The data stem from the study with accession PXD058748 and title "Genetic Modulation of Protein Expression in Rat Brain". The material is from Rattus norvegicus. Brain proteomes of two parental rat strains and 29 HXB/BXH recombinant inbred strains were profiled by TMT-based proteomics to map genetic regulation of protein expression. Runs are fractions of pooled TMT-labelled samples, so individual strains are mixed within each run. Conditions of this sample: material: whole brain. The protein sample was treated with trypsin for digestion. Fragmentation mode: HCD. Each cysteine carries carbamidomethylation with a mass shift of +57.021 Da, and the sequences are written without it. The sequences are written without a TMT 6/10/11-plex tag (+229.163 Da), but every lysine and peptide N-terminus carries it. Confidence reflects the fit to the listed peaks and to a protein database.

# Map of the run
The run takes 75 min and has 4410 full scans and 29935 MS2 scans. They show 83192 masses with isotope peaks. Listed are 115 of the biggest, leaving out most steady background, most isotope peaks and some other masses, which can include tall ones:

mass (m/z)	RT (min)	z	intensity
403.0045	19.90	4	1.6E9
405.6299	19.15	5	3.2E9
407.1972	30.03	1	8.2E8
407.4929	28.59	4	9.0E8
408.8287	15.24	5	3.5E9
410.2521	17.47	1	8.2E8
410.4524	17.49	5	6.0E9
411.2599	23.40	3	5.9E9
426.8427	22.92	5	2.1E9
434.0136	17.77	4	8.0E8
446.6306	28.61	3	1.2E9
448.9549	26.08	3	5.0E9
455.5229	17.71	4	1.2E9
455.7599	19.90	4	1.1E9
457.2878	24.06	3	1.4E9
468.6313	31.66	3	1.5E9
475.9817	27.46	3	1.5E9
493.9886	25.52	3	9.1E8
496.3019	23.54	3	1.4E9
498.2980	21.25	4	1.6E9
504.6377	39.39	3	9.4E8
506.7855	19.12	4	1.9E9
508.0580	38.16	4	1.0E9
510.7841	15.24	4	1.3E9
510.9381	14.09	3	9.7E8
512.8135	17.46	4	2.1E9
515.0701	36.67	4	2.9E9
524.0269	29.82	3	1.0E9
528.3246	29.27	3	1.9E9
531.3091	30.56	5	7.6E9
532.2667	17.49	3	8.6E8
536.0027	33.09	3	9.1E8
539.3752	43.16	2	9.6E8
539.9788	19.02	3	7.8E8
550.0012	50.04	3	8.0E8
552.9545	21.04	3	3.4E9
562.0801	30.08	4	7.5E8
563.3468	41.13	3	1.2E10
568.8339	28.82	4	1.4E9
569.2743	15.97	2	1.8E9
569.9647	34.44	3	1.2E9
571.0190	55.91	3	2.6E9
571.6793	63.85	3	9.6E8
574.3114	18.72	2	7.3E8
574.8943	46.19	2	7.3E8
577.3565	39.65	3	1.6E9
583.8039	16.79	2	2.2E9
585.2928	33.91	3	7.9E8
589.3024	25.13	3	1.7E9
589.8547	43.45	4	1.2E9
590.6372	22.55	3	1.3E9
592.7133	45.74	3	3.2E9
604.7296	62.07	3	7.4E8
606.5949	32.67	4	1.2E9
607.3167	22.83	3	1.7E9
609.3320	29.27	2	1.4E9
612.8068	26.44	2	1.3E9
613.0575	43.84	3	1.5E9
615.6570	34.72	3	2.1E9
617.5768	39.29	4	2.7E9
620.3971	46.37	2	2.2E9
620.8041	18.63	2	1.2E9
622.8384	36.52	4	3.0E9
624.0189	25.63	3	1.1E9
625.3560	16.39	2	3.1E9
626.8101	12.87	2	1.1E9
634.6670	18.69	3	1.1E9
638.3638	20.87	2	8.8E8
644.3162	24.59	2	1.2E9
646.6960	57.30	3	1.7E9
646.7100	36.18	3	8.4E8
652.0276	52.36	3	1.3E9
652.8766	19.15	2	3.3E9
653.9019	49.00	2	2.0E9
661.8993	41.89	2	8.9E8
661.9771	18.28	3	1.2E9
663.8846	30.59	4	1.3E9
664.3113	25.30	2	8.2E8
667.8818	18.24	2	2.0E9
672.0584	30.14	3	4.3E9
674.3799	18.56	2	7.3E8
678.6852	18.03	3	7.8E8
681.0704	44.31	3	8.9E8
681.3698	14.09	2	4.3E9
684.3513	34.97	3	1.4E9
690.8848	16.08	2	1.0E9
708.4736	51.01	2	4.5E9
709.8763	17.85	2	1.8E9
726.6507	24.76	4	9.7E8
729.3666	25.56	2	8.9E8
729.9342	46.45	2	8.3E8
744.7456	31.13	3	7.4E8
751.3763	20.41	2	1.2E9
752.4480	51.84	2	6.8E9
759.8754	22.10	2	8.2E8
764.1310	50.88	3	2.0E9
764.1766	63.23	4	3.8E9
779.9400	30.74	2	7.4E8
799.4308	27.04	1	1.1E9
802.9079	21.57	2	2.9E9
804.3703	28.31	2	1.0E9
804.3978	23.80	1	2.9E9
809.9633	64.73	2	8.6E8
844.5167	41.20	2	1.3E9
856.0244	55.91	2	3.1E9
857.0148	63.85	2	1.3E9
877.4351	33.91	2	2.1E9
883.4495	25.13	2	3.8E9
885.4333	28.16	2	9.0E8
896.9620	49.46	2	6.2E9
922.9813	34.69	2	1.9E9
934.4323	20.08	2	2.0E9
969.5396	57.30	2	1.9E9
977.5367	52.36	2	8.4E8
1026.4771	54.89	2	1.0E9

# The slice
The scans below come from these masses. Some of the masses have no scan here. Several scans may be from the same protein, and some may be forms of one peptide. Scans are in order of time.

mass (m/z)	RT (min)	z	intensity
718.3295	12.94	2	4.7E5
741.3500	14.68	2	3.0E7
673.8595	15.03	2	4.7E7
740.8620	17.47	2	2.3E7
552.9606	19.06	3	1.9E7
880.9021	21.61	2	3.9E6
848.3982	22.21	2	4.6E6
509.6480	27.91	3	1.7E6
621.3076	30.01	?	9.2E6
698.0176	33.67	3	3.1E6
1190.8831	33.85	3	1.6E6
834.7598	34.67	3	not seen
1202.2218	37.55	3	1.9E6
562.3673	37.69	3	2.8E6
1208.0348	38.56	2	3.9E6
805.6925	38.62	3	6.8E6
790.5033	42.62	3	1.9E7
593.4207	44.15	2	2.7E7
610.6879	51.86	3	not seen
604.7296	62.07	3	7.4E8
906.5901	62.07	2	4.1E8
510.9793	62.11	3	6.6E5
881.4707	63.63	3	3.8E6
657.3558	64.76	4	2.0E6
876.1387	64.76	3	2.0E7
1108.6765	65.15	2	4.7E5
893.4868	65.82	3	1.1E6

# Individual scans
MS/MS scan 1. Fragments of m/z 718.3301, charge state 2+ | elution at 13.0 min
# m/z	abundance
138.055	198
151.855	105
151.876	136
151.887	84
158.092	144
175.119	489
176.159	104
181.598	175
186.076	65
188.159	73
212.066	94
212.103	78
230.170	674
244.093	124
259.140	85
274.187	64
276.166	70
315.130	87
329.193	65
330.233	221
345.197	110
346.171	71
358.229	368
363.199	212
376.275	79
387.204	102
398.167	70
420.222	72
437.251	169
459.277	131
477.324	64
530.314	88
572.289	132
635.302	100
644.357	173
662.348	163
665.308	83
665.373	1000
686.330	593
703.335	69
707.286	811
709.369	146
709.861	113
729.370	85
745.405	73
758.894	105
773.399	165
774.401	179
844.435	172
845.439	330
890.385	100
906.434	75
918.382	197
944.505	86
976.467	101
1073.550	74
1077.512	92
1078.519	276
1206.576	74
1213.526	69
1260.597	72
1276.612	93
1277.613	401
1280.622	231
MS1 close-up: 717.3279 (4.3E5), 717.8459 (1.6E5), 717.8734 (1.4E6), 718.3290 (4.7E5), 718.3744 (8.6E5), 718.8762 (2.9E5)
Peak assignments: 175.119 = y1 +R | 274.187 = y2 +V | 729.370 = y6 | 345.197 = b1 +D | 707.286 = b4 +CSD | 918.382 = b6 +PN | 158.092 = y1-NH3 | 665.373 = y6-CH4SO | 890.385 = a6 | 686.330 = prec-CH4SO²⁺ | 230.170 = intact tag
Proposed peptides:
- DCSDPNPM(+15.99)VR [65%]

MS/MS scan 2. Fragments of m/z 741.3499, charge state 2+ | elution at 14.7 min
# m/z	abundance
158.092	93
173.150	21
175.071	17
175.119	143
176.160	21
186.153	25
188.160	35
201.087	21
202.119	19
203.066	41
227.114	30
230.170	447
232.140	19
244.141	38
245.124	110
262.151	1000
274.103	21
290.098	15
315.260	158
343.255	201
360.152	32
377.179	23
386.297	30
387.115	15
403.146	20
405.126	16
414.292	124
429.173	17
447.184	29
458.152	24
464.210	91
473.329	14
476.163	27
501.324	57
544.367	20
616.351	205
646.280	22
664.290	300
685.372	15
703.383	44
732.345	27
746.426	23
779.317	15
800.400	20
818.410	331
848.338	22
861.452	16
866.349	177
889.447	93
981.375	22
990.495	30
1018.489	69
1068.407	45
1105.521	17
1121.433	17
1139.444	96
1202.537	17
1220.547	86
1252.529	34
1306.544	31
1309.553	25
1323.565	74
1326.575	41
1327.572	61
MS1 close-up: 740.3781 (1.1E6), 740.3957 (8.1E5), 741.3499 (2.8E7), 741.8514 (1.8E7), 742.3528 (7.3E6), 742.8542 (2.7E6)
Peak assignments: 175.119 = y1 +R | 262.151 = y2 +S | 377.179 = y3 +D | 464.210 = y4 +S | 664.290 = y6 +AE | 779.317 = y7 +D | 866.349 = y8 +S | 981.375 = y9 +D | 1068.407 = y10 +S | 1139.444 = y11 +A | 343.255 = b1 +L | 414.292 = b2 +A | 501.324 = b3 +S | 616.351 = b4 +D | 703.383 = b5 +S | 818.410 = b6 +D | 889.447 = b7 +A | 1018.489 = b8 +E | 1105.521 = b9 +S | 1220.547 = b10 +D | 158.092 = y1-NH3 | 244.141 = y2-H2O | 245.124 = y2-NH3 | 360.152 = y3-NH3 | 447.184 = y4-NH3 | 646.280 = y6-H2O | 848.338 = y8-H2O | 1121.433 = y11-H2O | 685.372 = b5-H2O | 800.400 = b6-H2O | 1202.537 = b10-H2O | 315.260 = a1 | 386.297 = a2 | 473.329 = a3 | 861.452 = a7 | 990.495 = a8 | 732.345 = prec-H2O²⁺ | 175.071 = int SD-CO | 201.087 = int AE | 203.066 = int SD | 274.103 = int ASD | 290.098 = int SDS | 403.146 = int SDAE | 405.126 = int SDSD | 230.170 = intact tag
Proposed peptides:
- LASDSDAESDSR [99%]

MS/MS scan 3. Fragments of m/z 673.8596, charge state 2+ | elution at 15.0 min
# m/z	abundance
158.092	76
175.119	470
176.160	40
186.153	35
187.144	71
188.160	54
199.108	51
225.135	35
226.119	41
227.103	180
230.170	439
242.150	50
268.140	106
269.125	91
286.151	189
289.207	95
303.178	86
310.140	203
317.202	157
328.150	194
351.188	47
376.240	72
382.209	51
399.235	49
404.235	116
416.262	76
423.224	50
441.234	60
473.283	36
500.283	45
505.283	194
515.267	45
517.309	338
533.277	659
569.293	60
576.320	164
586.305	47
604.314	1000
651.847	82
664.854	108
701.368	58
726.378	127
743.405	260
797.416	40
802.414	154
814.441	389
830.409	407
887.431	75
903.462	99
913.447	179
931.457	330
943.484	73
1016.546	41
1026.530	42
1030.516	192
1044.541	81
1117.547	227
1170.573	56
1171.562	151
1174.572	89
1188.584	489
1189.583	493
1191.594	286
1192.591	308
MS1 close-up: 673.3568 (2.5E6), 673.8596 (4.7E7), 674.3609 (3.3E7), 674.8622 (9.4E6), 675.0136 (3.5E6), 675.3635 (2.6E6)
Peak assignments: 175.119 = y1 +R | 303.178 = y2 +Q | 416.262 = y3 +L | 517.309 = y4 +T | 743.405 = y6 +PE | 814.441 = y7 +A | 943.484 = y8 +E | 1030.516 = y9 +S | 317.202 = b1 +S | 404.235 = b2 +S | 533.277 = b3 +E | 604.314 = b4 +A | 701.368 = b5 +P | 830.409 = b6 +E | 931.457 = b7 +T | 1044.541 = b8 +L | 158.092 = y1-NH3 | 286.151 = y2-NH3 | 399.235 = y3-NH3 | 500.283 = y4-NH3 | 726.378 = y6-NH3 | 797.416 = y7-NH3 | 515.267 = b3-H2O | 586.305 = b4-H2O | 913.447 = b7-H2O | 1026.530 = b8-H2O | 289.207 = a1 | 376.240 = a2 | 505.283 = a3 | 576.320 = a4 | 802.414 = a6 | 903.462 = a7 | 1016.546 = a8 | 664.854 = prec-H2O²⁺ | 199.108 = int PE-CO | 227.103 = int PE | 242.150 = int LQ | 310.140 = int PET-H2O | 328.150 = int PET | 441.234 = int PETL | 569.293 = int PETLQ | 230.170 = intact tag
Proposed peptides:
- SSEAPETLQR [99%]

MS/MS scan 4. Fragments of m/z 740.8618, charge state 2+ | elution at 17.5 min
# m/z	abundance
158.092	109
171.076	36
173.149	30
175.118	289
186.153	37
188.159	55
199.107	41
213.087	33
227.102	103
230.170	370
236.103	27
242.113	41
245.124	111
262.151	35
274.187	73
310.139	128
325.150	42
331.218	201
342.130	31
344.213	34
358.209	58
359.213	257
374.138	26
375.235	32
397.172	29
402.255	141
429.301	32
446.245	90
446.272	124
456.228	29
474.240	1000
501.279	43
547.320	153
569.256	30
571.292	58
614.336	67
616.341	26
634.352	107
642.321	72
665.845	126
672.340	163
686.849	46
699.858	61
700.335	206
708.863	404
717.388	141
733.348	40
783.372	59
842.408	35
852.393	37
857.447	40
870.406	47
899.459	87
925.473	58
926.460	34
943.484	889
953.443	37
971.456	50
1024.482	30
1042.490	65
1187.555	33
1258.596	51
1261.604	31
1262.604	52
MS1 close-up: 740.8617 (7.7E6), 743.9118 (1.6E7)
Peak assignments: 175.118 = y1 +R | 262.151 = y2 +S | 375.235 = y3 +L | 446.272 = y4 +A | 547.320 = y5 +T | 634.352 = y6 +S | 359.213 = b1 +E | 474.240 = b2 +D | 571.292 = b3 +P | 700.335 = b4 +E | 158.092 = y1-NH3 | 245.124 = y2-NH3 | 358.209 = y3-NH3 | 616.341 = y6-H2O | 717.388 = y7-CH4SO | 943.484 = y9-CH4SO | 456.228 = b2-H2O | 783.372 = b5-CH4SO | 870.406 = b6-CH4SO | 971.456 = b7-CH4SO | 1042.490 = b8-CH4SO | 331.218 = a1 | 446.245 = a2 | 672.340 = a4 | 708.863 = prec-CH4SO²⁺ | 199.107 = int PE-CO | 213.087 = int DP | 227.102 = int PE | 342.130 = int DPE | 374.138 = int PEM(+15.99) | 230.170 = intact tag
Proposed peptides:
- EDPEM(+15.99)STALSR [99%]

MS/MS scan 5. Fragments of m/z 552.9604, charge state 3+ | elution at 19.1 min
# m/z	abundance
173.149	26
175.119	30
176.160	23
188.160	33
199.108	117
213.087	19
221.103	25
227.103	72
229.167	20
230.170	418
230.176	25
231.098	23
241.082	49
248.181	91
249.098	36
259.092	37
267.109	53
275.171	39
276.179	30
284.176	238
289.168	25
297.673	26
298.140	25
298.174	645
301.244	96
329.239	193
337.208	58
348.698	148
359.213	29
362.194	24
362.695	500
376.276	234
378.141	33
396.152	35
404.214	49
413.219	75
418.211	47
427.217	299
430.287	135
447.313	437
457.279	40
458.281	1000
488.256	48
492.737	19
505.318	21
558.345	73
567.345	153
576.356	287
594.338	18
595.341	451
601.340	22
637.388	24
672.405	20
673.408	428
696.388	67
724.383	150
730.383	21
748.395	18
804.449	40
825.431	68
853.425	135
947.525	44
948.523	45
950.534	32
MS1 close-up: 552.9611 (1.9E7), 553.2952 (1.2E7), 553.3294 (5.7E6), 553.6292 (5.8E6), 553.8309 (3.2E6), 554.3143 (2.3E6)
Peak assignments: 376.276 = y1 +K | 447.313 = y2 +A | 576.356 = y3 +E | 673.408 = y4 +P | 337.208 = y4²⁺ | 804.449 = y5 +M | 329.239 = b1 +V | 458.281 = b2 +E | 595.341 = b3 +H | 298.174 = b3²⁺ | 724.383 = b4 +E | 362.695 = b4²⁺ | 853.425 = b5 +E | 427.217 = b5²⁺ | 492.737 = b6²⁺ +M | 558.345 = y3-H2O | 289.168 = b3-H2O²⁺ | 418.211 = b5-H2O²⁺ | 301.244 = a1 | 430.287 = a2 | 567.345 = a3 | 696.388 = a4 | 825.431 = a5 | 199.108 = int PE-CO | 227.103 = int PE | 231.098 = int EE-CO | 241.082 = int EE-H2O | 249.098 = int EH-H2O | 259.092 = int EE | 267.109 = int EH | 298.140 = int PEA | 378.141 = int EHE-H2O | 396.152 = int EHE | 230.170 = intact tag
Proposed peptides:
- VEHEEMPEAK [99%]

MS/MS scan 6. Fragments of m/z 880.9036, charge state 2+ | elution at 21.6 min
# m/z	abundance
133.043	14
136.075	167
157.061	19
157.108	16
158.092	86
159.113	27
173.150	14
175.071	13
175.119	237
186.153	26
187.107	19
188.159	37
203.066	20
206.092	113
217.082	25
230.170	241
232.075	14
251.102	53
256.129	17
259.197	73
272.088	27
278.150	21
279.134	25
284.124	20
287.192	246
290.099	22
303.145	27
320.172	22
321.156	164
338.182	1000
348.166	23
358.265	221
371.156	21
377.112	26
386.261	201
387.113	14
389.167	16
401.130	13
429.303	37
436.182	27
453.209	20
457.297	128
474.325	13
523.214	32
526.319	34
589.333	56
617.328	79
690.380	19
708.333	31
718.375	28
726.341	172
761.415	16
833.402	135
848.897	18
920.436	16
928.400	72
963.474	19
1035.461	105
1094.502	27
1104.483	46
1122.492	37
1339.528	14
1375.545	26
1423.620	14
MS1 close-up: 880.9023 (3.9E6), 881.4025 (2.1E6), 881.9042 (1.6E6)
Peak assignments: 175.119 = y1 +R | 338.182 = y2 +Y | 453.209 = y3 +D | 726.341 = y6 +SVS | 928.400 = y8 +SD | 1375.545 = y12 | 287.192 = b1 +G | 386.261 = b2 +V | 457.297 = b3 +A | 617.328 = b4 +C | 718.375 = b5 +T | 833.402 = b6 +D | 920.436 = b7 +S | 1035.461 = b8 +D | 1122.492 = b9 +S | 1423.620 = b12 +VSD | 157.108 = y1-H2O | 158.092 = y1-NH3 | 320.172 = y2-H2O | 321.156 = y2-NH3 | 436.182 = y3-NH3 | 523.214 = y4-NH3 | 708.333 = y6-H2O | 1104.483 = b9-H2O | 259.197 = a1 | 358.265 = a2 | 429.303 = a3 | 589.333 = a4 | 690.380 = a5 | 1094.502 = a9 | 159.113 = int SV-CO | 175.071 = int DS-CO | 187.107 = int SV | 203.066 = int DS | 217.082 = int TD | 232.075 = int AC | 272.088 = int SDS-H2O | 290.099 = int SDS | 377.112 = int CTD | 389.167 = int SDSV | 133.043 = C(cam) immonium | 136.075 = Y immonium | 230.170 = intact tag
Proposed peptides:
- GVACTDSDSVSDYR [99%]

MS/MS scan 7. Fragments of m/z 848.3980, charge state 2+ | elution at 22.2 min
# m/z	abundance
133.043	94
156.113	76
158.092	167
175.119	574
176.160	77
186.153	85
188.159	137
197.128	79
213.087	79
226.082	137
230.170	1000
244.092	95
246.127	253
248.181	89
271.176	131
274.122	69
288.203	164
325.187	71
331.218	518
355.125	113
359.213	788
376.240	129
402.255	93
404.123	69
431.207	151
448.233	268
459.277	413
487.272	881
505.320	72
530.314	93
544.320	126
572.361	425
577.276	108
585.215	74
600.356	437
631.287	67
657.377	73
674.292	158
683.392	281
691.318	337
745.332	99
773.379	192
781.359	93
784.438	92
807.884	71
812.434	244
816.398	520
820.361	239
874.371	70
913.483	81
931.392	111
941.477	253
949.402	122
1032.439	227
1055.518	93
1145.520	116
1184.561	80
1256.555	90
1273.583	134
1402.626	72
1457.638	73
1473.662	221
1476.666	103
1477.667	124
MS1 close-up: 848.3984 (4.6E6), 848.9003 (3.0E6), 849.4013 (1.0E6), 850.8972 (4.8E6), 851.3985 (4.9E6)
Peak assignments: 175.119 = y1 +R | 288.203 = y2 +L | 448.233 = y3 +C | 577.276 = y4 +E | 691.318 = y5 +N | 820.361 = y6 +E | 949.402 = y7 +E | 359.213 = b1 +E | 487.272 = b2 +Q | 600.356 = b3 +L | 158.092 = y1-NH3 | 271.176 = y2-NH3 | 431.207 = y3-NH3 | 674.292 = y5-NH3 | 931.392 = y7-H2O | 1032.439 = y8-CH4SO | 1145.520 = y9-CH4SO | 1273.583 = y10-CH4SO | 683.392 = b4-CH4SO | 812.434 = b5-CH4SO | 941.477 = b6-CH4SO | 1055.518 = b7-CH4SO | 1184.561 = b8-CH4SO | 331.218 = a1 | 459.277 = a2 | 572.361 = a3 | 816.398 = prec-CH4SO²⁺ | 226.082 = int EN-H2O | 244.092 = int EN | 246.127 = int CL-CO | 274.122 = int CL | 404.123 = int NEC | 133.043 = C(cam) immonium | 230.170 = intact tag
Proposed peptides:
- EQLM(+15.99)EENECLR [99%]

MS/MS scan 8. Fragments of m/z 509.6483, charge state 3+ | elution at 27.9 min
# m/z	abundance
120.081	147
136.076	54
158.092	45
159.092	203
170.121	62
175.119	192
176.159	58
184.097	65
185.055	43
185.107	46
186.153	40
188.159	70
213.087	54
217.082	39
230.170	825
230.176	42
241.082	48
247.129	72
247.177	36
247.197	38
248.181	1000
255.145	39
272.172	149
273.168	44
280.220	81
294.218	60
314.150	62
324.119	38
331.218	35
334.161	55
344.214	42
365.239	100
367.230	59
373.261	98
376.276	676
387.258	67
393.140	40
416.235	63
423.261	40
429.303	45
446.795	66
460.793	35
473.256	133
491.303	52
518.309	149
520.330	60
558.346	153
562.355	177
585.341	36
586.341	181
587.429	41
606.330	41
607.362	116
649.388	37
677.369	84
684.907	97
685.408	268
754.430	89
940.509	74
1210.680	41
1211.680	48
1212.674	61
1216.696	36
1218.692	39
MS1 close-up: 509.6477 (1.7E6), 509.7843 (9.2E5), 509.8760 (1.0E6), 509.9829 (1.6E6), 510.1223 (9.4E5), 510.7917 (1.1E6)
Peak assignments: 376.276 = y1 +K | 520.330 = y3 +GS | 607.362 = y4 +S | 754.430 = y5 +F | 940.509 = y6 +W | 587.429 = b1 +K | 294.218 = b1²⁺ | 387.258 = b2²⁺ +W | 460.793 = b3²⁺ +F | 120.081 = F immonium | 159.092 = W immonium | 230.170 = intact tag
Proposed peptides:
- KWFSGSK [98%]

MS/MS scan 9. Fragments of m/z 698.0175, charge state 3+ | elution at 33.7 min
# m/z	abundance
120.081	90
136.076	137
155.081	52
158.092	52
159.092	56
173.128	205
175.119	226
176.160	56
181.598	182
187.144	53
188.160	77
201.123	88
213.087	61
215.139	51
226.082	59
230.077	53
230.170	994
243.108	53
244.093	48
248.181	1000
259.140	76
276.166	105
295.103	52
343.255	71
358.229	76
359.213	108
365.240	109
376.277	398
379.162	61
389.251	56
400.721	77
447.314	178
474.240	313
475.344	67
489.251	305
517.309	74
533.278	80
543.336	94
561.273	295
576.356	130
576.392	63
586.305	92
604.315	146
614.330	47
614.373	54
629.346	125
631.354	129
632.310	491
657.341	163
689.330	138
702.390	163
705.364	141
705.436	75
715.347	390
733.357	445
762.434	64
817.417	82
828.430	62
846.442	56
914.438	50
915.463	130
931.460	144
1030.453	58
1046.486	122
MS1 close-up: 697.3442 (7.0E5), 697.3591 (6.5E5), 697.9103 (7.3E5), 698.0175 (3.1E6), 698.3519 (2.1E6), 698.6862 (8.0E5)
Peak assignments: 175.119 = y1 +R | 276.166 = y2 +T | 389.251 = y3 +I | 517.309 = y4 +Q | 631.354 = y5 +N | 702.390 = y6 +A | 817.417 = y7 +D | 931.460 = y8 +N | 1046.486 = y9 +D | 359.213 = b1 +E | 474.240 = b2 +D | 561.273 = b3 +S | 632.310 = b4 +A | 733.357 = b5 +T | 846.442 = b6 +I | 158.092 = y1-NH3 | 259.140 = y2-NH3 | 614.330 = y5-NH3 | 914.438 = y8-NH3 | 715.347 = b5-H2O | 828.430 = b6-H2O | 915.463 = b7-H2O | 533.278 = a3 | 604.315 = a4 | 705.364 = a5 | 230.170 = intact tag
Proposed peptides:
- EDSATISLDNDANQITR [99%]

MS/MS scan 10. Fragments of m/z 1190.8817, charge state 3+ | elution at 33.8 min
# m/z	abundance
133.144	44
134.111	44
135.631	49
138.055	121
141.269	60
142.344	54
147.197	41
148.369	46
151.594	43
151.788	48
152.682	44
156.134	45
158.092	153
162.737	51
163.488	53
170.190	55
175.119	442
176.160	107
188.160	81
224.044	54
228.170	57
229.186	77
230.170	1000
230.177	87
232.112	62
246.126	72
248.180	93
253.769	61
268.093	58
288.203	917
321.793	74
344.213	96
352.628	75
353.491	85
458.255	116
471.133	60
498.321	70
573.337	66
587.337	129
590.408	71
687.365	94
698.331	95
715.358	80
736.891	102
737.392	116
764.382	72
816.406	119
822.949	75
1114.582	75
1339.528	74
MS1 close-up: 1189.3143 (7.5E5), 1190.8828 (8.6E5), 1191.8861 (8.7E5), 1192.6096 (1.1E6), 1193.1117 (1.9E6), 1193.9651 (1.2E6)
Peak assignments: 175.119 = y1 +R | 288.203 = y2 +L | 344.213 = b1 +N | 458.255 = b2 +N | 715.358 = b4 +QE | 816.406 = b5 +T | 587.337 = b6²⁺ +K | 736.891 = b9²⁺ +PSD | 158.092 = y1-NH3 | 698.331 = b4-NH3 | 687.365 = a4 | 230.170 = intact tag | 737.392 = b9²⁺+i
Proposed peptides:
- NNQETKPSDDENSDNSSECVVCLSDLR [90%]

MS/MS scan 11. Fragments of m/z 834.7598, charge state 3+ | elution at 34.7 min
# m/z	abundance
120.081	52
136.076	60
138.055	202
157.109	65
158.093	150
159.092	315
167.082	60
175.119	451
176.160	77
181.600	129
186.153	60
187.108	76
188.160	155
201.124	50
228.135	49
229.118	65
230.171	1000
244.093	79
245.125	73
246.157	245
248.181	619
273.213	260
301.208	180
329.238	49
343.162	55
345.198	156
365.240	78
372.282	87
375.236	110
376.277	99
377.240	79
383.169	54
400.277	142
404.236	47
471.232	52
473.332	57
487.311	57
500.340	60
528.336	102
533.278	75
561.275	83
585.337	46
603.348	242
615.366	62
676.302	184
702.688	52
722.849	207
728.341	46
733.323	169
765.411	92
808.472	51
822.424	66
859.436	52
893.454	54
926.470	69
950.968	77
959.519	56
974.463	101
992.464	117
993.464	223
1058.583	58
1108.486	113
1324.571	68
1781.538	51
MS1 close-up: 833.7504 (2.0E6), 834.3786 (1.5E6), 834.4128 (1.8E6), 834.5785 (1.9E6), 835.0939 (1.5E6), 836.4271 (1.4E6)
Peak assignments: 175.119 = y1 +R | 375.236 = y3 +IS | 603.348 = y5 +VE | 959.519 = y8 +IQD | 1058.583 = y9 +V | 822.424 = y14²⁺ | 301.208 = b1 +A | 400.277 = b2 +V | 528.336 = b3 +Q | 615.366 = b4 +S | 859.436 = b6 +ED | 974.463 = b7 +D | 722.849 = b11²⁺ | 157.109 = y1-H2O | 158.093 = y1-NH3 | 245.125 = y2-NH3 | 585.337 = y5-H2O | 273.213 = a1 | 372.282 = a2 | 500.340 = a3 | 343.162 = int QDV | 471.232 = int DARQ | 230.171 = intact tag
Proposed peptides:
- AVQSEDDARQDVIQDVEISR [99%]

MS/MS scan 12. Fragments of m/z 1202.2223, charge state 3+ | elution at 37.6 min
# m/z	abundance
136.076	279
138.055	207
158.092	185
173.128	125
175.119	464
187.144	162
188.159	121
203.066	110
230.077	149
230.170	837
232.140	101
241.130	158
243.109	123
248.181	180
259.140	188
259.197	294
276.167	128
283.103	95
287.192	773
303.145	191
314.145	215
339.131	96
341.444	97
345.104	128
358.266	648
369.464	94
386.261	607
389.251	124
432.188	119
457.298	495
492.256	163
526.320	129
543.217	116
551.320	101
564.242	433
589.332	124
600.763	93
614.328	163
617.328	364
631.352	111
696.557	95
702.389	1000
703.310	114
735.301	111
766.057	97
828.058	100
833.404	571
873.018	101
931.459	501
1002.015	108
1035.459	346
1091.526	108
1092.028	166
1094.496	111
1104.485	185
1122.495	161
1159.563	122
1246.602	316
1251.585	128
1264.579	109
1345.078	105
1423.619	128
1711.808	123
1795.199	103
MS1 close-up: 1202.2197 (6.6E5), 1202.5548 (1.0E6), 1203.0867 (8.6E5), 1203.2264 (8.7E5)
Compared with scan 9, this peptide measures about 1512.61 Da heavier. Recurring here: that scan's y1, y2, y3, y5, y6 and y8.
Peak assignments: 175.119 = y1 +R | 276.167 = y2 +T | 389.251 = y3 +I | 631.352 = y5 +NQ | 702.389 = y6 +A | 931.459 = y8 +ND | 1159.563 = y10 +LD | 1246.602 = y11 +S | 1091.526 = y19²⁺ | 287.192 = b1 +G | 386.261 = b2 +V | 457.298 = b3 +A | 617.328 = b4 +C | 833.404 = b6 +TD | 1035.459 = b8 +SD | 1122.495 = b9 +S | 1423.619 = b12 +VSD | 158.092 = y1-NH3 | 259.140 = y2-NH3 | 614.328 = y5-NH3 | 1104.485 = b9-H2O | 259.197 = a1 | 358.266 = a2 | 589.332 = a4 | 1094.496 = a9 | 203.066 = int DS | 230.077 = int DN | 243.109 = int NQ | 314.145 = int ANQ | 345.104 = int DND | 432.188 = int VACT | 564.242 = int DYRE | 136.076 = Y immonium | 230.170 = intact tag | 1092.028 = y19²⁺+i
Proposed peptides:
- GVACTDSDSVSDYREDSATISLDNDANQITR [99%]

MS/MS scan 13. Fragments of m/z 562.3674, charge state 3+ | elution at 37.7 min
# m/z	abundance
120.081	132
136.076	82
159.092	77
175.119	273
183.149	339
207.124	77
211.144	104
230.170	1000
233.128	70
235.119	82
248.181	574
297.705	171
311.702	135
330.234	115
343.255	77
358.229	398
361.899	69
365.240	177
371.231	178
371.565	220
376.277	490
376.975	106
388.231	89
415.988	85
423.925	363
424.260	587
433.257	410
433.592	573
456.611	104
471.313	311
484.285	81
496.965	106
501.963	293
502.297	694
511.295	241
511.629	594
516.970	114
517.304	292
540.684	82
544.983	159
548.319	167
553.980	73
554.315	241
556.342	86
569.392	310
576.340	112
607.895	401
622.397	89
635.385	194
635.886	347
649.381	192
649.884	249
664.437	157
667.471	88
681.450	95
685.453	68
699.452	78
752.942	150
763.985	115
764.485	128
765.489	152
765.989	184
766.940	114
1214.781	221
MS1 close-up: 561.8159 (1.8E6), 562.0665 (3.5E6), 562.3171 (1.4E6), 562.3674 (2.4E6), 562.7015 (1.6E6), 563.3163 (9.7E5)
Peak assignments: 175.119 = y1 +R | 548.319 = y4 +PYL | 1214.781 = y8 | 607.895 = y8²⁺ | 664.437 = y9²⁺ +L | 358.229 = b1 +Q | 471.313 = b2 +L | 681.450 = b4 +PL | 569.392 = b6²⁺ +VK | 699.452 = b8²⁺ +PY | 433.257 = y3-H2O | 330.234 = a1 | 136.076 = Y immonium | 230.170 = intact tag
Proposed peptides:
- QLPLVKPYLR [99%]

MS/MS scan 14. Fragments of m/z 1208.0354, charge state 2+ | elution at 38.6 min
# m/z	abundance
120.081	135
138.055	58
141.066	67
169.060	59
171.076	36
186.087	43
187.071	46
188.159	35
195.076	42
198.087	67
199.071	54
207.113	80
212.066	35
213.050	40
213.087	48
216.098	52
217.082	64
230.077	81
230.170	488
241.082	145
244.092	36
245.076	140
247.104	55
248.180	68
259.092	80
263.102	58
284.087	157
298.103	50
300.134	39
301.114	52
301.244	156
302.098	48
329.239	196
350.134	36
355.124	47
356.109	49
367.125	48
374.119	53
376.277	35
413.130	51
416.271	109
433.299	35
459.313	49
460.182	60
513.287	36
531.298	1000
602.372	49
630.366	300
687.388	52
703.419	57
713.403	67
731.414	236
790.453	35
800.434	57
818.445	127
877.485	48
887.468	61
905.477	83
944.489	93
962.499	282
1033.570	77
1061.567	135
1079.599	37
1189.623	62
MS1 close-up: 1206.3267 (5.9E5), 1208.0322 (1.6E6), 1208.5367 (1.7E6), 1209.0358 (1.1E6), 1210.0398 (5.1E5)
Peak assignments: 247.104 = y2 +NN | 329.239 = b1 +V | 416.271 = b2 +S | 531.298 = b3 +D | 630.366 = b4 +V | 731.414 = b5 +T | 818.445 = b6 +S | 905.477 = b7 +S | 962.499 = b8 +G | 1061.567 = b9 +V | 1189.623 = b10 +Q | 230.077 = y2-NH3 | 301.114 = y3-NH3 | 513.287 = b3-H2O | 713.403 = b5-H2O | 800.434 = b6-H2O | 887.468 = b7-H2O | 944.489 = b8-H2O | 301.244 = a1 | 602.372 = a4 | 703.419 = a5 | 790.453 = a6 | 877.485 = a7 | 1033.570 = a9 | 169.060 = int EG-H2O | 186.087 = int AN | 187.071 = int EG | 198.087 = int QS-H2O | 216.098 = int QS | 217.082 = int DE-CO | 241.082 = int EE-H2O | 244.092 = int GDA | 245.076 = int DE | 259.092 = int EE | 263.102 = int FD | 284.087 = int EGD-H2O | 302.098 = int EGD | 350.134 = int SFD | 356.109 = int DEE-H2O | 374.119 = int DEE | 120.081 = F immonium | 230.170 = intact tag
Proposed peptides:
- VSDVTSSGVQSFDEEEGDANN [99%]

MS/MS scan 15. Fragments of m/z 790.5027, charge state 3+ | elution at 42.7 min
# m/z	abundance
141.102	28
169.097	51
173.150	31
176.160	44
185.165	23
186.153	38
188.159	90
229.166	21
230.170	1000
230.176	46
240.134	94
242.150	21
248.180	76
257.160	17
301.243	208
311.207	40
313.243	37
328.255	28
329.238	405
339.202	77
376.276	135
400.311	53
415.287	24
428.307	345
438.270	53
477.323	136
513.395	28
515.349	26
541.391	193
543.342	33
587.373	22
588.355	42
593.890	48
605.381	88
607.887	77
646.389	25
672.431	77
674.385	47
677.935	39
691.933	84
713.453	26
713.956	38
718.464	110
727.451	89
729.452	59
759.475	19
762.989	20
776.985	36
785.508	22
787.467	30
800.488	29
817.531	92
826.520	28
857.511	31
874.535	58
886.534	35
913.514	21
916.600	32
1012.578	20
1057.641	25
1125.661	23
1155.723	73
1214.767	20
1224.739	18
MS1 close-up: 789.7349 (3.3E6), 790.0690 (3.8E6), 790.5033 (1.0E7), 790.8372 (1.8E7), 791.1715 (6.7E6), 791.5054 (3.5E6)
Peak assignments: 376.276 = y1 +K | 477.323 = y2 +T | 605.381 = y3 +Q | 718.464 = y4 +L | 817.531 = y5 +V | 916.600 = y6 +V | 1155.723 = y9 +PAA | 785.508 = y11²⁺ +GK | 329.238 = b1 +V | 428.307 = b2 +V | 541.391 = b3 +I | 672.431 = b4 +M | 729.452 = b5 +G | 800.488 = b6 +A | 857.511 = b7 +G | 1214.767 = b8 +K | 607.887 = b8²⁺ | 691.933 = b10²⁺ +PA | 727.451 = b11²⁺ +A | 776.985 = b12²⁺ +V | 826.520 = b13²⁺ +V | 587.373 = y3-H2O | 588.355 = y3-NH3 | 301.243 = a1 | 400.311 = a2 | 513.395 = a3 | 141.102 = int PA-CO | 169.097 = int PA | 240.134 = int PAA | 242.150 = int LQ | 339.202 = int PAAV | 415.287 = int GK | 438.270 = int PAAVV | 543.342 = int GAGK | 230.170 = intact tag
Proposed peptides:
- VVIMGAGKPAAVVLQTK [99%]

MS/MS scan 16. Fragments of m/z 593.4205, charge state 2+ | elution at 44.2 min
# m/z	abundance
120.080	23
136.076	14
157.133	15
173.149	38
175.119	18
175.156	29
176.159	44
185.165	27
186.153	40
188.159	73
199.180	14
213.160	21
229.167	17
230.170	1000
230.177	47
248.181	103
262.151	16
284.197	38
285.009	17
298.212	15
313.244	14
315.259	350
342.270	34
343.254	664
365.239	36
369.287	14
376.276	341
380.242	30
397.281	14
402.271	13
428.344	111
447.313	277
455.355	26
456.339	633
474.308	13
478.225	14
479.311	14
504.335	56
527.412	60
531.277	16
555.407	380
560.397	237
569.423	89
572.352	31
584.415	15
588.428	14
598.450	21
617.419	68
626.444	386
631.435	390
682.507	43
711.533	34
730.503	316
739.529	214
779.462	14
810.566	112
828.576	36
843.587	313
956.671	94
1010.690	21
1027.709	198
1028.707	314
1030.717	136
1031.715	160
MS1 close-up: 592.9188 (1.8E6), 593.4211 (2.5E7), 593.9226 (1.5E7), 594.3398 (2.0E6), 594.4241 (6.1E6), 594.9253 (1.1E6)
Peak assignments: 376.276 = y1 +K | 447.313 = y2 +A | 560.397 = y3 +L | 631.435 = y4 +A | 730.503 = y5 +V | 843.587 = y6 +L | 343.254 = b1 +L | 456.339 = b2 +L | 555.407 = b3 +V | 626.444 = b4 +A | 739.529 = b5 +L | 810.566 = b6 +A | 315.259 = a1 | 428.344 = a2 | 527.412 = a3 | 598.450 = a4 | 711.533 = a5 | 584.415 = prec-H2O²⁺ | 185.165 = int LV-CO | 213.160 = int LV | 284.197 = int LVA | 397.281 = int LVAL | 230.170 = intact tag
Proposed peptides:
- LLVALAK [99%]

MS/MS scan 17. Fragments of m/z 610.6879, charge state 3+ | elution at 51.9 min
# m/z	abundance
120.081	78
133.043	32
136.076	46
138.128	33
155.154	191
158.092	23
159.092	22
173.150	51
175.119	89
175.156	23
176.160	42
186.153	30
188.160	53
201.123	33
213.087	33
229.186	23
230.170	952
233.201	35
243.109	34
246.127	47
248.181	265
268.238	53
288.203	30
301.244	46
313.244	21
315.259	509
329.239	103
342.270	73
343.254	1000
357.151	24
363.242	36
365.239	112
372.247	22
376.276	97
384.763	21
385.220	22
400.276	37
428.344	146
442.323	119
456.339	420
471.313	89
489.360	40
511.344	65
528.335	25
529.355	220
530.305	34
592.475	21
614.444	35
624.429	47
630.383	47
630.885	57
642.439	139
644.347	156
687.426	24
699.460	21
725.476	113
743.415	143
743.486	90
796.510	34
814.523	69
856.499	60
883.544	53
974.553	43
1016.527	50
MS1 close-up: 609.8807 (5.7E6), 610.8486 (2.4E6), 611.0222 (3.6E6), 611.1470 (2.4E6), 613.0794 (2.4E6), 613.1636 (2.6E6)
Peak assignments: 175.119 = y1 +R | 288.203 = y2 +L | 530.305 = y4 +QN | 644.347 = y5 +N | 743.415 = y6 +V | 856.499 = y7 +L | 1016.527 = y8 +C | 329.239 = b1 +V | 442.323 = b2 +I | 529.355 = b3 +S | 642.439 = b4 +L | 743.486 = b5 +T | 814.523 = b6 +A | 974.553 = b7 +C | 158.092 = y1-NH3 | 385.220 = y3-NH3 | 511.344 = b3-H2O | 624.429 = b4-H2O | 725.476 = b5-H2O | 796.510 = b6-H2O | 301.244 = a1 | 614.444 = a4 | 357.151 = int NQN | 133.043 = C(cam) immonium | 230.170 = intact tag
Proposed peptides:
- VISLTACLVNQNLR [99%]

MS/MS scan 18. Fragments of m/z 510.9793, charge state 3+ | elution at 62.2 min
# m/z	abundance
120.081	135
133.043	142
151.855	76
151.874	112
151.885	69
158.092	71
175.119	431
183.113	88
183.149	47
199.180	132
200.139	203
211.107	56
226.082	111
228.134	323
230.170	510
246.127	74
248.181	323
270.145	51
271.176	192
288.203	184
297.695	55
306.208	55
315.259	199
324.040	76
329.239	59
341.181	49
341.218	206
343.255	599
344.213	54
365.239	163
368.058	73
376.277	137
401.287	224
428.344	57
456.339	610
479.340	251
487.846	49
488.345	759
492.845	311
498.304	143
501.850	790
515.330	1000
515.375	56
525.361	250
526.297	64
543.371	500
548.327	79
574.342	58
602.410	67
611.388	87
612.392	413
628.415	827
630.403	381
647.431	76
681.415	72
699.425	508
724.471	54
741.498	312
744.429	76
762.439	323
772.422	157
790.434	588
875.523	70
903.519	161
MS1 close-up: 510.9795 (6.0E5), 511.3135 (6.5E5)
Peak assignments: 175.119 = y1 +R | 288.203 = y2 +I | 401.287 = y3 +L | 515.330 = y4 +N | 628.415 = y5 +L | 741.498 = y6 +L | 343.255 = b1 +I | 456.339 = b2 +L | 543.371 = b3 +S | 630.403 = b4 +S | 790.434 = b5 +C | 903.519 = b6 +L | 158.092 = y1-NH3 | 271.176 = y2-NH3 | 498.304 = y4-NH3 | 611.388 = y5-NH3 | 724.471 = y6-NH3 | 525.361 = b3-H2O | 612.392 = b4-H2O | 772.422 = b5-H2O | 315.259 = a1 | 428.344 = a2 | 515.375 = a3 | 602.410 = a4 | 762.439 = a5 | 875.523 = a6 | 200.139 = int LN-CO | 228.134 = int LN | 341.218 = int LLN | 133.043 = C(cam) immonium | 230.170 = intact tag
Proposed peptides:
- ILSSCLLNLIR [99%]

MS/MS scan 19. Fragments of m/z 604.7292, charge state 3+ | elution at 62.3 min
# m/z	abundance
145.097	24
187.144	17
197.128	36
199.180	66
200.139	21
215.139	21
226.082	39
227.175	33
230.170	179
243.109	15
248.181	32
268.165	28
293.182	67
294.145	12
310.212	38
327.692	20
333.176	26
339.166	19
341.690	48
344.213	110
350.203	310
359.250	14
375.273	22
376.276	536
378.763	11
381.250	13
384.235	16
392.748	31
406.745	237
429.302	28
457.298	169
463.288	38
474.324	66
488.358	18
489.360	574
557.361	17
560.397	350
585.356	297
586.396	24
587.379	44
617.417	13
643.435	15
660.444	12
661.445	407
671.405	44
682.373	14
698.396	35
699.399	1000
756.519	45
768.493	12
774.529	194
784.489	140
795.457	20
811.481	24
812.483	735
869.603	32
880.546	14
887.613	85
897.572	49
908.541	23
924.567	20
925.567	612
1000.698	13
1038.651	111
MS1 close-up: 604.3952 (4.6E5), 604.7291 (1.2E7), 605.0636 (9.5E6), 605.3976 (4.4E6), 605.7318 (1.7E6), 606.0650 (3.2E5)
Peak assignments: 376.276 = y1 +K | 489.360 = y2 +I | 560.397 = y3 +A | 661.445 = y4 +T | 774.529 = y5 +L | 887.613 = y6 +I | 1000.698 = y7 +L | 344.213 = b1 +N | 457.298 = b2 +L | 585.356 = b3 +Q | 699.399 = b4 +N | 812.483 = b5 +L | 925.567 = b6 +L | 1038.651 = b7 +I | 359.250 = y1-NH3 | 643.435 = y4-H2O | 756.519 = y5-H2O | 378.763 = y5-H2O²⁺ | 869.603 = y6-H2O | 682.373 = b4-NH3 | 795.457 = b5-NH3 | 908.541 = b6-NH3 | 429.302 = a2 | 557.361 = a3 | 671.405 = a4 | 784.489 = a5 | 897.572 = a6 | 187.144 = int LT-CO | 197.128 = int LT-H2O | 199.180 = int LL-CO | 215.139 = int LT | 227.175 = int LL | 243.109 = int QN | 230.170 = intact tag
Proposed peptides:
- NLQNLLILTAIK [99%]

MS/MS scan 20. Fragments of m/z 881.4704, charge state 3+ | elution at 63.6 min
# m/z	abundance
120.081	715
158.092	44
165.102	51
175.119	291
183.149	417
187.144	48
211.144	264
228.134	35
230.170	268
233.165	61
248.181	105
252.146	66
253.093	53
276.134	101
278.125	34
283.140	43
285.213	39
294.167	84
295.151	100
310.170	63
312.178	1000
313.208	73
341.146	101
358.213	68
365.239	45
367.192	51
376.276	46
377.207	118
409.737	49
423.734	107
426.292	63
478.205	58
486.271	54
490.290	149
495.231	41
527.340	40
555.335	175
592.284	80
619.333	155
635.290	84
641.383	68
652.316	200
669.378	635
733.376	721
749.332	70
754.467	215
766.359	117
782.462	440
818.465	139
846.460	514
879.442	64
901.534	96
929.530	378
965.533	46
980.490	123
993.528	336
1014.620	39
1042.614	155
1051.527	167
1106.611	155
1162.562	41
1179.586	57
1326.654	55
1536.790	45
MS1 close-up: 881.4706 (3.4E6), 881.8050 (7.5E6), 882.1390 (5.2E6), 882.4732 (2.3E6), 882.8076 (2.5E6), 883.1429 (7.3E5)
Peak assignments: 175.119 = y1 +R | 312.178 = y2 +H | 652.316 = y5 +PQD | 766.359 = y6 +N | 879.442 = y7 +I | 980.490 = y8 +T | 1051.527 = y9 +A | 1179.586 = y10 +Q | 1326.654 = y11 +F | 1536.790 = y13 +PL | 377.207 = b1 +M(+15.99) | 490.290 = b2 +L | 619.333 = b3 +E | 733.376 = b4 +N | 846.460 = b5 +I | 993.528 = b6 +F | 1106.611 = b7 +L | 158.092 = y1-NH3 | 294.167 = y2-H2O | 295.151 = y2-NH3 | 635.290 = y5-NH3 | 749.332 = y6-NH3 | 1162.562 = y10-NH3 | 426.292 = b2-CH4SO | 555.335 = b3-CH4SO | 669.378 = b4-CH4SO | 782.462 = b5-CH4SO | 929.530 = b6-CH4SO | 1042.614 = b7-CH4SO | 818.465 = a5 | 965.533 = a6 | 183.149 = int LP-CO | 211.144 = int LP | 228.134 = int NI | 253.093 = int DH | 276.134 = int FQ | 341.146 = int PQD | 358.213 = int FLP | 478.205 = int PQDH | 486.271 = int PLFQ | 120.081 = F immonium | 230.170 = intact tag
Proposed peptides:
- M(+15.99)LENIFLPLFQATINPQDHR [99%]

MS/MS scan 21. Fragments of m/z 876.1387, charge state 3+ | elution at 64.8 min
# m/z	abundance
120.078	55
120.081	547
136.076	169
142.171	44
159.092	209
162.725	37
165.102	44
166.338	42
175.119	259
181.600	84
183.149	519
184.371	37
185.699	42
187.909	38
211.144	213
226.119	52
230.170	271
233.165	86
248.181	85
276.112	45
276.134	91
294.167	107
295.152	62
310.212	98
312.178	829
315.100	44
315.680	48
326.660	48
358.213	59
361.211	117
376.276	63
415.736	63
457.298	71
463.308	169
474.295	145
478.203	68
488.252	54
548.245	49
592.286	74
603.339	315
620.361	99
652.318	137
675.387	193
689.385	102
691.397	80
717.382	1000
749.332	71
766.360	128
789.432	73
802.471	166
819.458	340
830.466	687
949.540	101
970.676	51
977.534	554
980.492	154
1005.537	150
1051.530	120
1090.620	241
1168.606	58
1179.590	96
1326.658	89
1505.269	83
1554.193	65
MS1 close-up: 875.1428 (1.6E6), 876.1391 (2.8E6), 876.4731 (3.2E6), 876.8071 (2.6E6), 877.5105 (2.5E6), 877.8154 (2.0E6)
Compared with scan 20, this peptide measures about 16.00 Da lighter. Shared peaks include that scan's y1, y2, y5, y6, y8, y9, y10 and y11. Shifted by that mass: that scan's b1 to 361.211, b2 to 474.295, b3 to 603.339, b4 to 717.382, b5 to 830.466.
Peak assignments: 175.119 = y1 +R | 312.178 = y2 +H | 652.318 = y5 +PQD | 326.660 = y5²⁺ | 766.360 = y6 +N | 980.492 = y8 +TI | 1051.530 = y9 +A | 1179.590 = y10 +Q | 1326.658 = y11 +F | 361.211 = b1 +M | 474.295 = b2 +L | 603.339 = b3 +E | 717.382 = b4 +N | 830.466 = b5 +I | 977.534 = b6 +F | 1090.620 = b7 +L | 294.167 = y2-H2O | 295.152 = y2-NH3 | 749.332 = y6-NH3 | 689.385 = a4 | 802.471 = a5 | 949.540 = a6 | 183.149 = int LP-CO | 211.144 = int LP | 226.119 = int PQ | 276.134 = int FQ | 358.213 = int FLP | 478.203 = int PQDH | 120.081 = F immonium | 230.170 = intact tag
Proposed peptides:
- MLENIFLPLFQATINPQDHR [99%]

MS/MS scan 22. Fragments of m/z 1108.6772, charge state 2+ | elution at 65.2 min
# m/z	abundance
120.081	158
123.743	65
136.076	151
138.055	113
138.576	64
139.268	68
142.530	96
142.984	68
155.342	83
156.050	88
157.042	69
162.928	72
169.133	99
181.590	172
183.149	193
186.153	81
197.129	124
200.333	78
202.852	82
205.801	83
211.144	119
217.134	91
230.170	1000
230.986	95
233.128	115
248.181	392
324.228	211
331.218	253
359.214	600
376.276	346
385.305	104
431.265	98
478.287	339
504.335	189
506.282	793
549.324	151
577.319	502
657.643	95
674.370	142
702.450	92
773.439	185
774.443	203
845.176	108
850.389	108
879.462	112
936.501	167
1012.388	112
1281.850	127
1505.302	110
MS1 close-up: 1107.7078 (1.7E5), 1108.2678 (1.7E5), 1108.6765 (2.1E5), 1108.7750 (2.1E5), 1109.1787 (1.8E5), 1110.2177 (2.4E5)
Peak assignments: 376.276 = y1 +K | 504.335 = y2 +Q | 359.214 = b1 +E | 506.282 = b2 +F | 577.319 = b3 +A | 674.370 = b4 +P | 773.439 = b5 +V | 936.501 = b6 +Y | 331.218 = a1 | 478.287 = a2 | 549.324 = a3 | 169.133 = int PV-CO | 183.149 = int PI-CO | 197.129 = int PV | 211.144 = int PI | 324.228 = int PIL | 120.081 = F immonium | 136.076 = Y immonium | 230.170 = intact tag
Proposed peptides:
- EFAPVYPILVQLLQK [99%]

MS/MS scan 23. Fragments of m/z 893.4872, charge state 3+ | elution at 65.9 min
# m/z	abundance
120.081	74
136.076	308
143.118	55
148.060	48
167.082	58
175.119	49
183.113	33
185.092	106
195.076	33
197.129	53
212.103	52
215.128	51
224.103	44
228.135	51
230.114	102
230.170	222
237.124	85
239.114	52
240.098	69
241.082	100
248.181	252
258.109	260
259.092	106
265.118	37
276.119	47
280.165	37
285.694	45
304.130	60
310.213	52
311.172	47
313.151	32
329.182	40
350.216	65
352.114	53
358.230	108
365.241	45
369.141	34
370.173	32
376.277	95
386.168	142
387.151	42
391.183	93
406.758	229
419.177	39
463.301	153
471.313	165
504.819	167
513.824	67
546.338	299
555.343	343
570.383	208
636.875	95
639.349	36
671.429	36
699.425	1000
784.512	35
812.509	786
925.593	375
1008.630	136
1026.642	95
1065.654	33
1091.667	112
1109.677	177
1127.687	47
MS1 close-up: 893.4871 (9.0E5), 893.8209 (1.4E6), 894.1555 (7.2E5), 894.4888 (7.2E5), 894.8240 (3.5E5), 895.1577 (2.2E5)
Peak assignments: 148.060 = y1 +E | 276.119 = y2 +Q | 358.230 = b1 +Q | 471.313 = b2 +I | 570.383 = b3 +V | 699.425 = b4 +E | 812.509 = b5 +I | 925.593 = b6 +L | 1026.642 = b7 +T | 1127.687 = b8 +T | 258.109 = y2-H2O | 259.092 = y2-NH3 | 386.168 = y3-H2O | 387.151 = y3-NH3 | 1008.630 = b7-H2O | 1109.677 = b8-H2O | 671.429 = a4 | 784.512 = a5 | 212.103 = int TQ-H2O | 228.135 = int QV | 230.114 = int TQ | 237.124 = int TY-CO | 265.118 = int TY | 311.172 = int TQV-H2O | 329.182 = int TQV | 136.076 = Y immonium | 230.170 = intact tag
Proposed peptides:
- QIVEILTTYASAVGIGTTQVQQE [90%]

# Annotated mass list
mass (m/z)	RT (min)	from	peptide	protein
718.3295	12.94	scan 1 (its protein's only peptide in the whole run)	DCSDPNPM(+15.99)VR (uncertain)	Ap4b1, if the peptide is right (rests on one peptide)
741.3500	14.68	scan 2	LASDSDAESDSR	Madd
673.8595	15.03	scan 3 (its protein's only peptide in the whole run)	SSEAPETLQR	Tars2 (rests on one peptide)
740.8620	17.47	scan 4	EDPEM(+15.99)STALSR	Fam131b
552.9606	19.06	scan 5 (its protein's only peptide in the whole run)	VEHEEMPEAK	C10h17orf75 (rests on one peptide)
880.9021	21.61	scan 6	GVACTDSDSVSDYR	Bltp3b
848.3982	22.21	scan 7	EQLM(+15.99)EENECLR	Bltp3b
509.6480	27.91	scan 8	KWFSGSK	Trappc8
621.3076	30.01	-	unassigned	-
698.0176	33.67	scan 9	EDSATISLDNDANQITR	Bltp3b
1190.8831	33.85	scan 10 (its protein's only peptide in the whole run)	NNQETKPSDDENSDNSSECVVCLSDLR	Mgrn1 (rests on one peptide)
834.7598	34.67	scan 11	AVQSEDDARQDVIQDVEISR	Madd
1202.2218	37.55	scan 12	GVACTDSDSVSDYREDSATISLDNDANQITR	Bltp3b
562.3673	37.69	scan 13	QLPLVKPYLR	Cltc
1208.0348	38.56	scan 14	VSDVTSSGVQSFDEEEGDANN	Fam131b
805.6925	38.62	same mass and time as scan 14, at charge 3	VSDVTSSGVQSFDEEEGDANN	Fam131b
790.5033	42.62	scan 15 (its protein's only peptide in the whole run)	VVIMGAGKPAAVVLQTK	Ganab (rests on one peptide)
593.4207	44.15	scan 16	LLVALAK	Anxa2
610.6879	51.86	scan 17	VISLTACLVNQNLR	Thy1
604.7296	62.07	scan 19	NLQNLLILTAIK	Cltc
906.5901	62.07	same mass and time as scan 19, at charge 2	NLQNLLILTAIK	Cltc
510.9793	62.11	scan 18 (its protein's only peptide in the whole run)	ILSSCLLNLIR	Exoc6 (rests on one peptide)
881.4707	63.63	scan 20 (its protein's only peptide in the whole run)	M(+15.99)LENIFLPLFQATINPQDHR	Ampd3 (rests on one peptide)
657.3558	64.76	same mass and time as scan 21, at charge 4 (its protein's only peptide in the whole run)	MLENIFLPLFQATINPQDHR	Ampd3 (rests on one peptide)
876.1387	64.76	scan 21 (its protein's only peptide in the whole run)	MLENIFLPLFQATINPQDHR	Ampd3 (rests on one peptide)
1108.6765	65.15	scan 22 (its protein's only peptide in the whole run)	EFAPVYPILVQLLQK	Conserved oligomeric Golgi complex subunit 5 (A6HB54) (rests on one peptide)
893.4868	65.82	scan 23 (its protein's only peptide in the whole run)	QIVEILTTYASAVGIGTTQVQQE	Immt (rests on one peptide)

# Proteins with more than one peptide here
- Scans 2 and 11: 2 peptides of MAP kinase-activating death domain protein (Madd, O08873). These scans cover residues 815-826 and 965-984 of its 1602 residues.
- Scans 4 and 14: 2 peptides of Protein FAM131B (Fam131b, Q568Z1). These scans cover residues 300-310 and 312-332 of its 332 residues.
- Scans 6, 7, 9 and 12: 4 peptides of Similar to CG31653-PA, isoform CRA_a (Bltp3b, A6IFS5). These scans cover residues 1000-1030 and 1422-1432 of its 1467 residues.
- Scans 13 and 19: 2 peptides of Clathrin heavy chain 1 (Cltc, P11442). These scans cover residues 1023-1034 and 1444-1453 of its 1675 residues.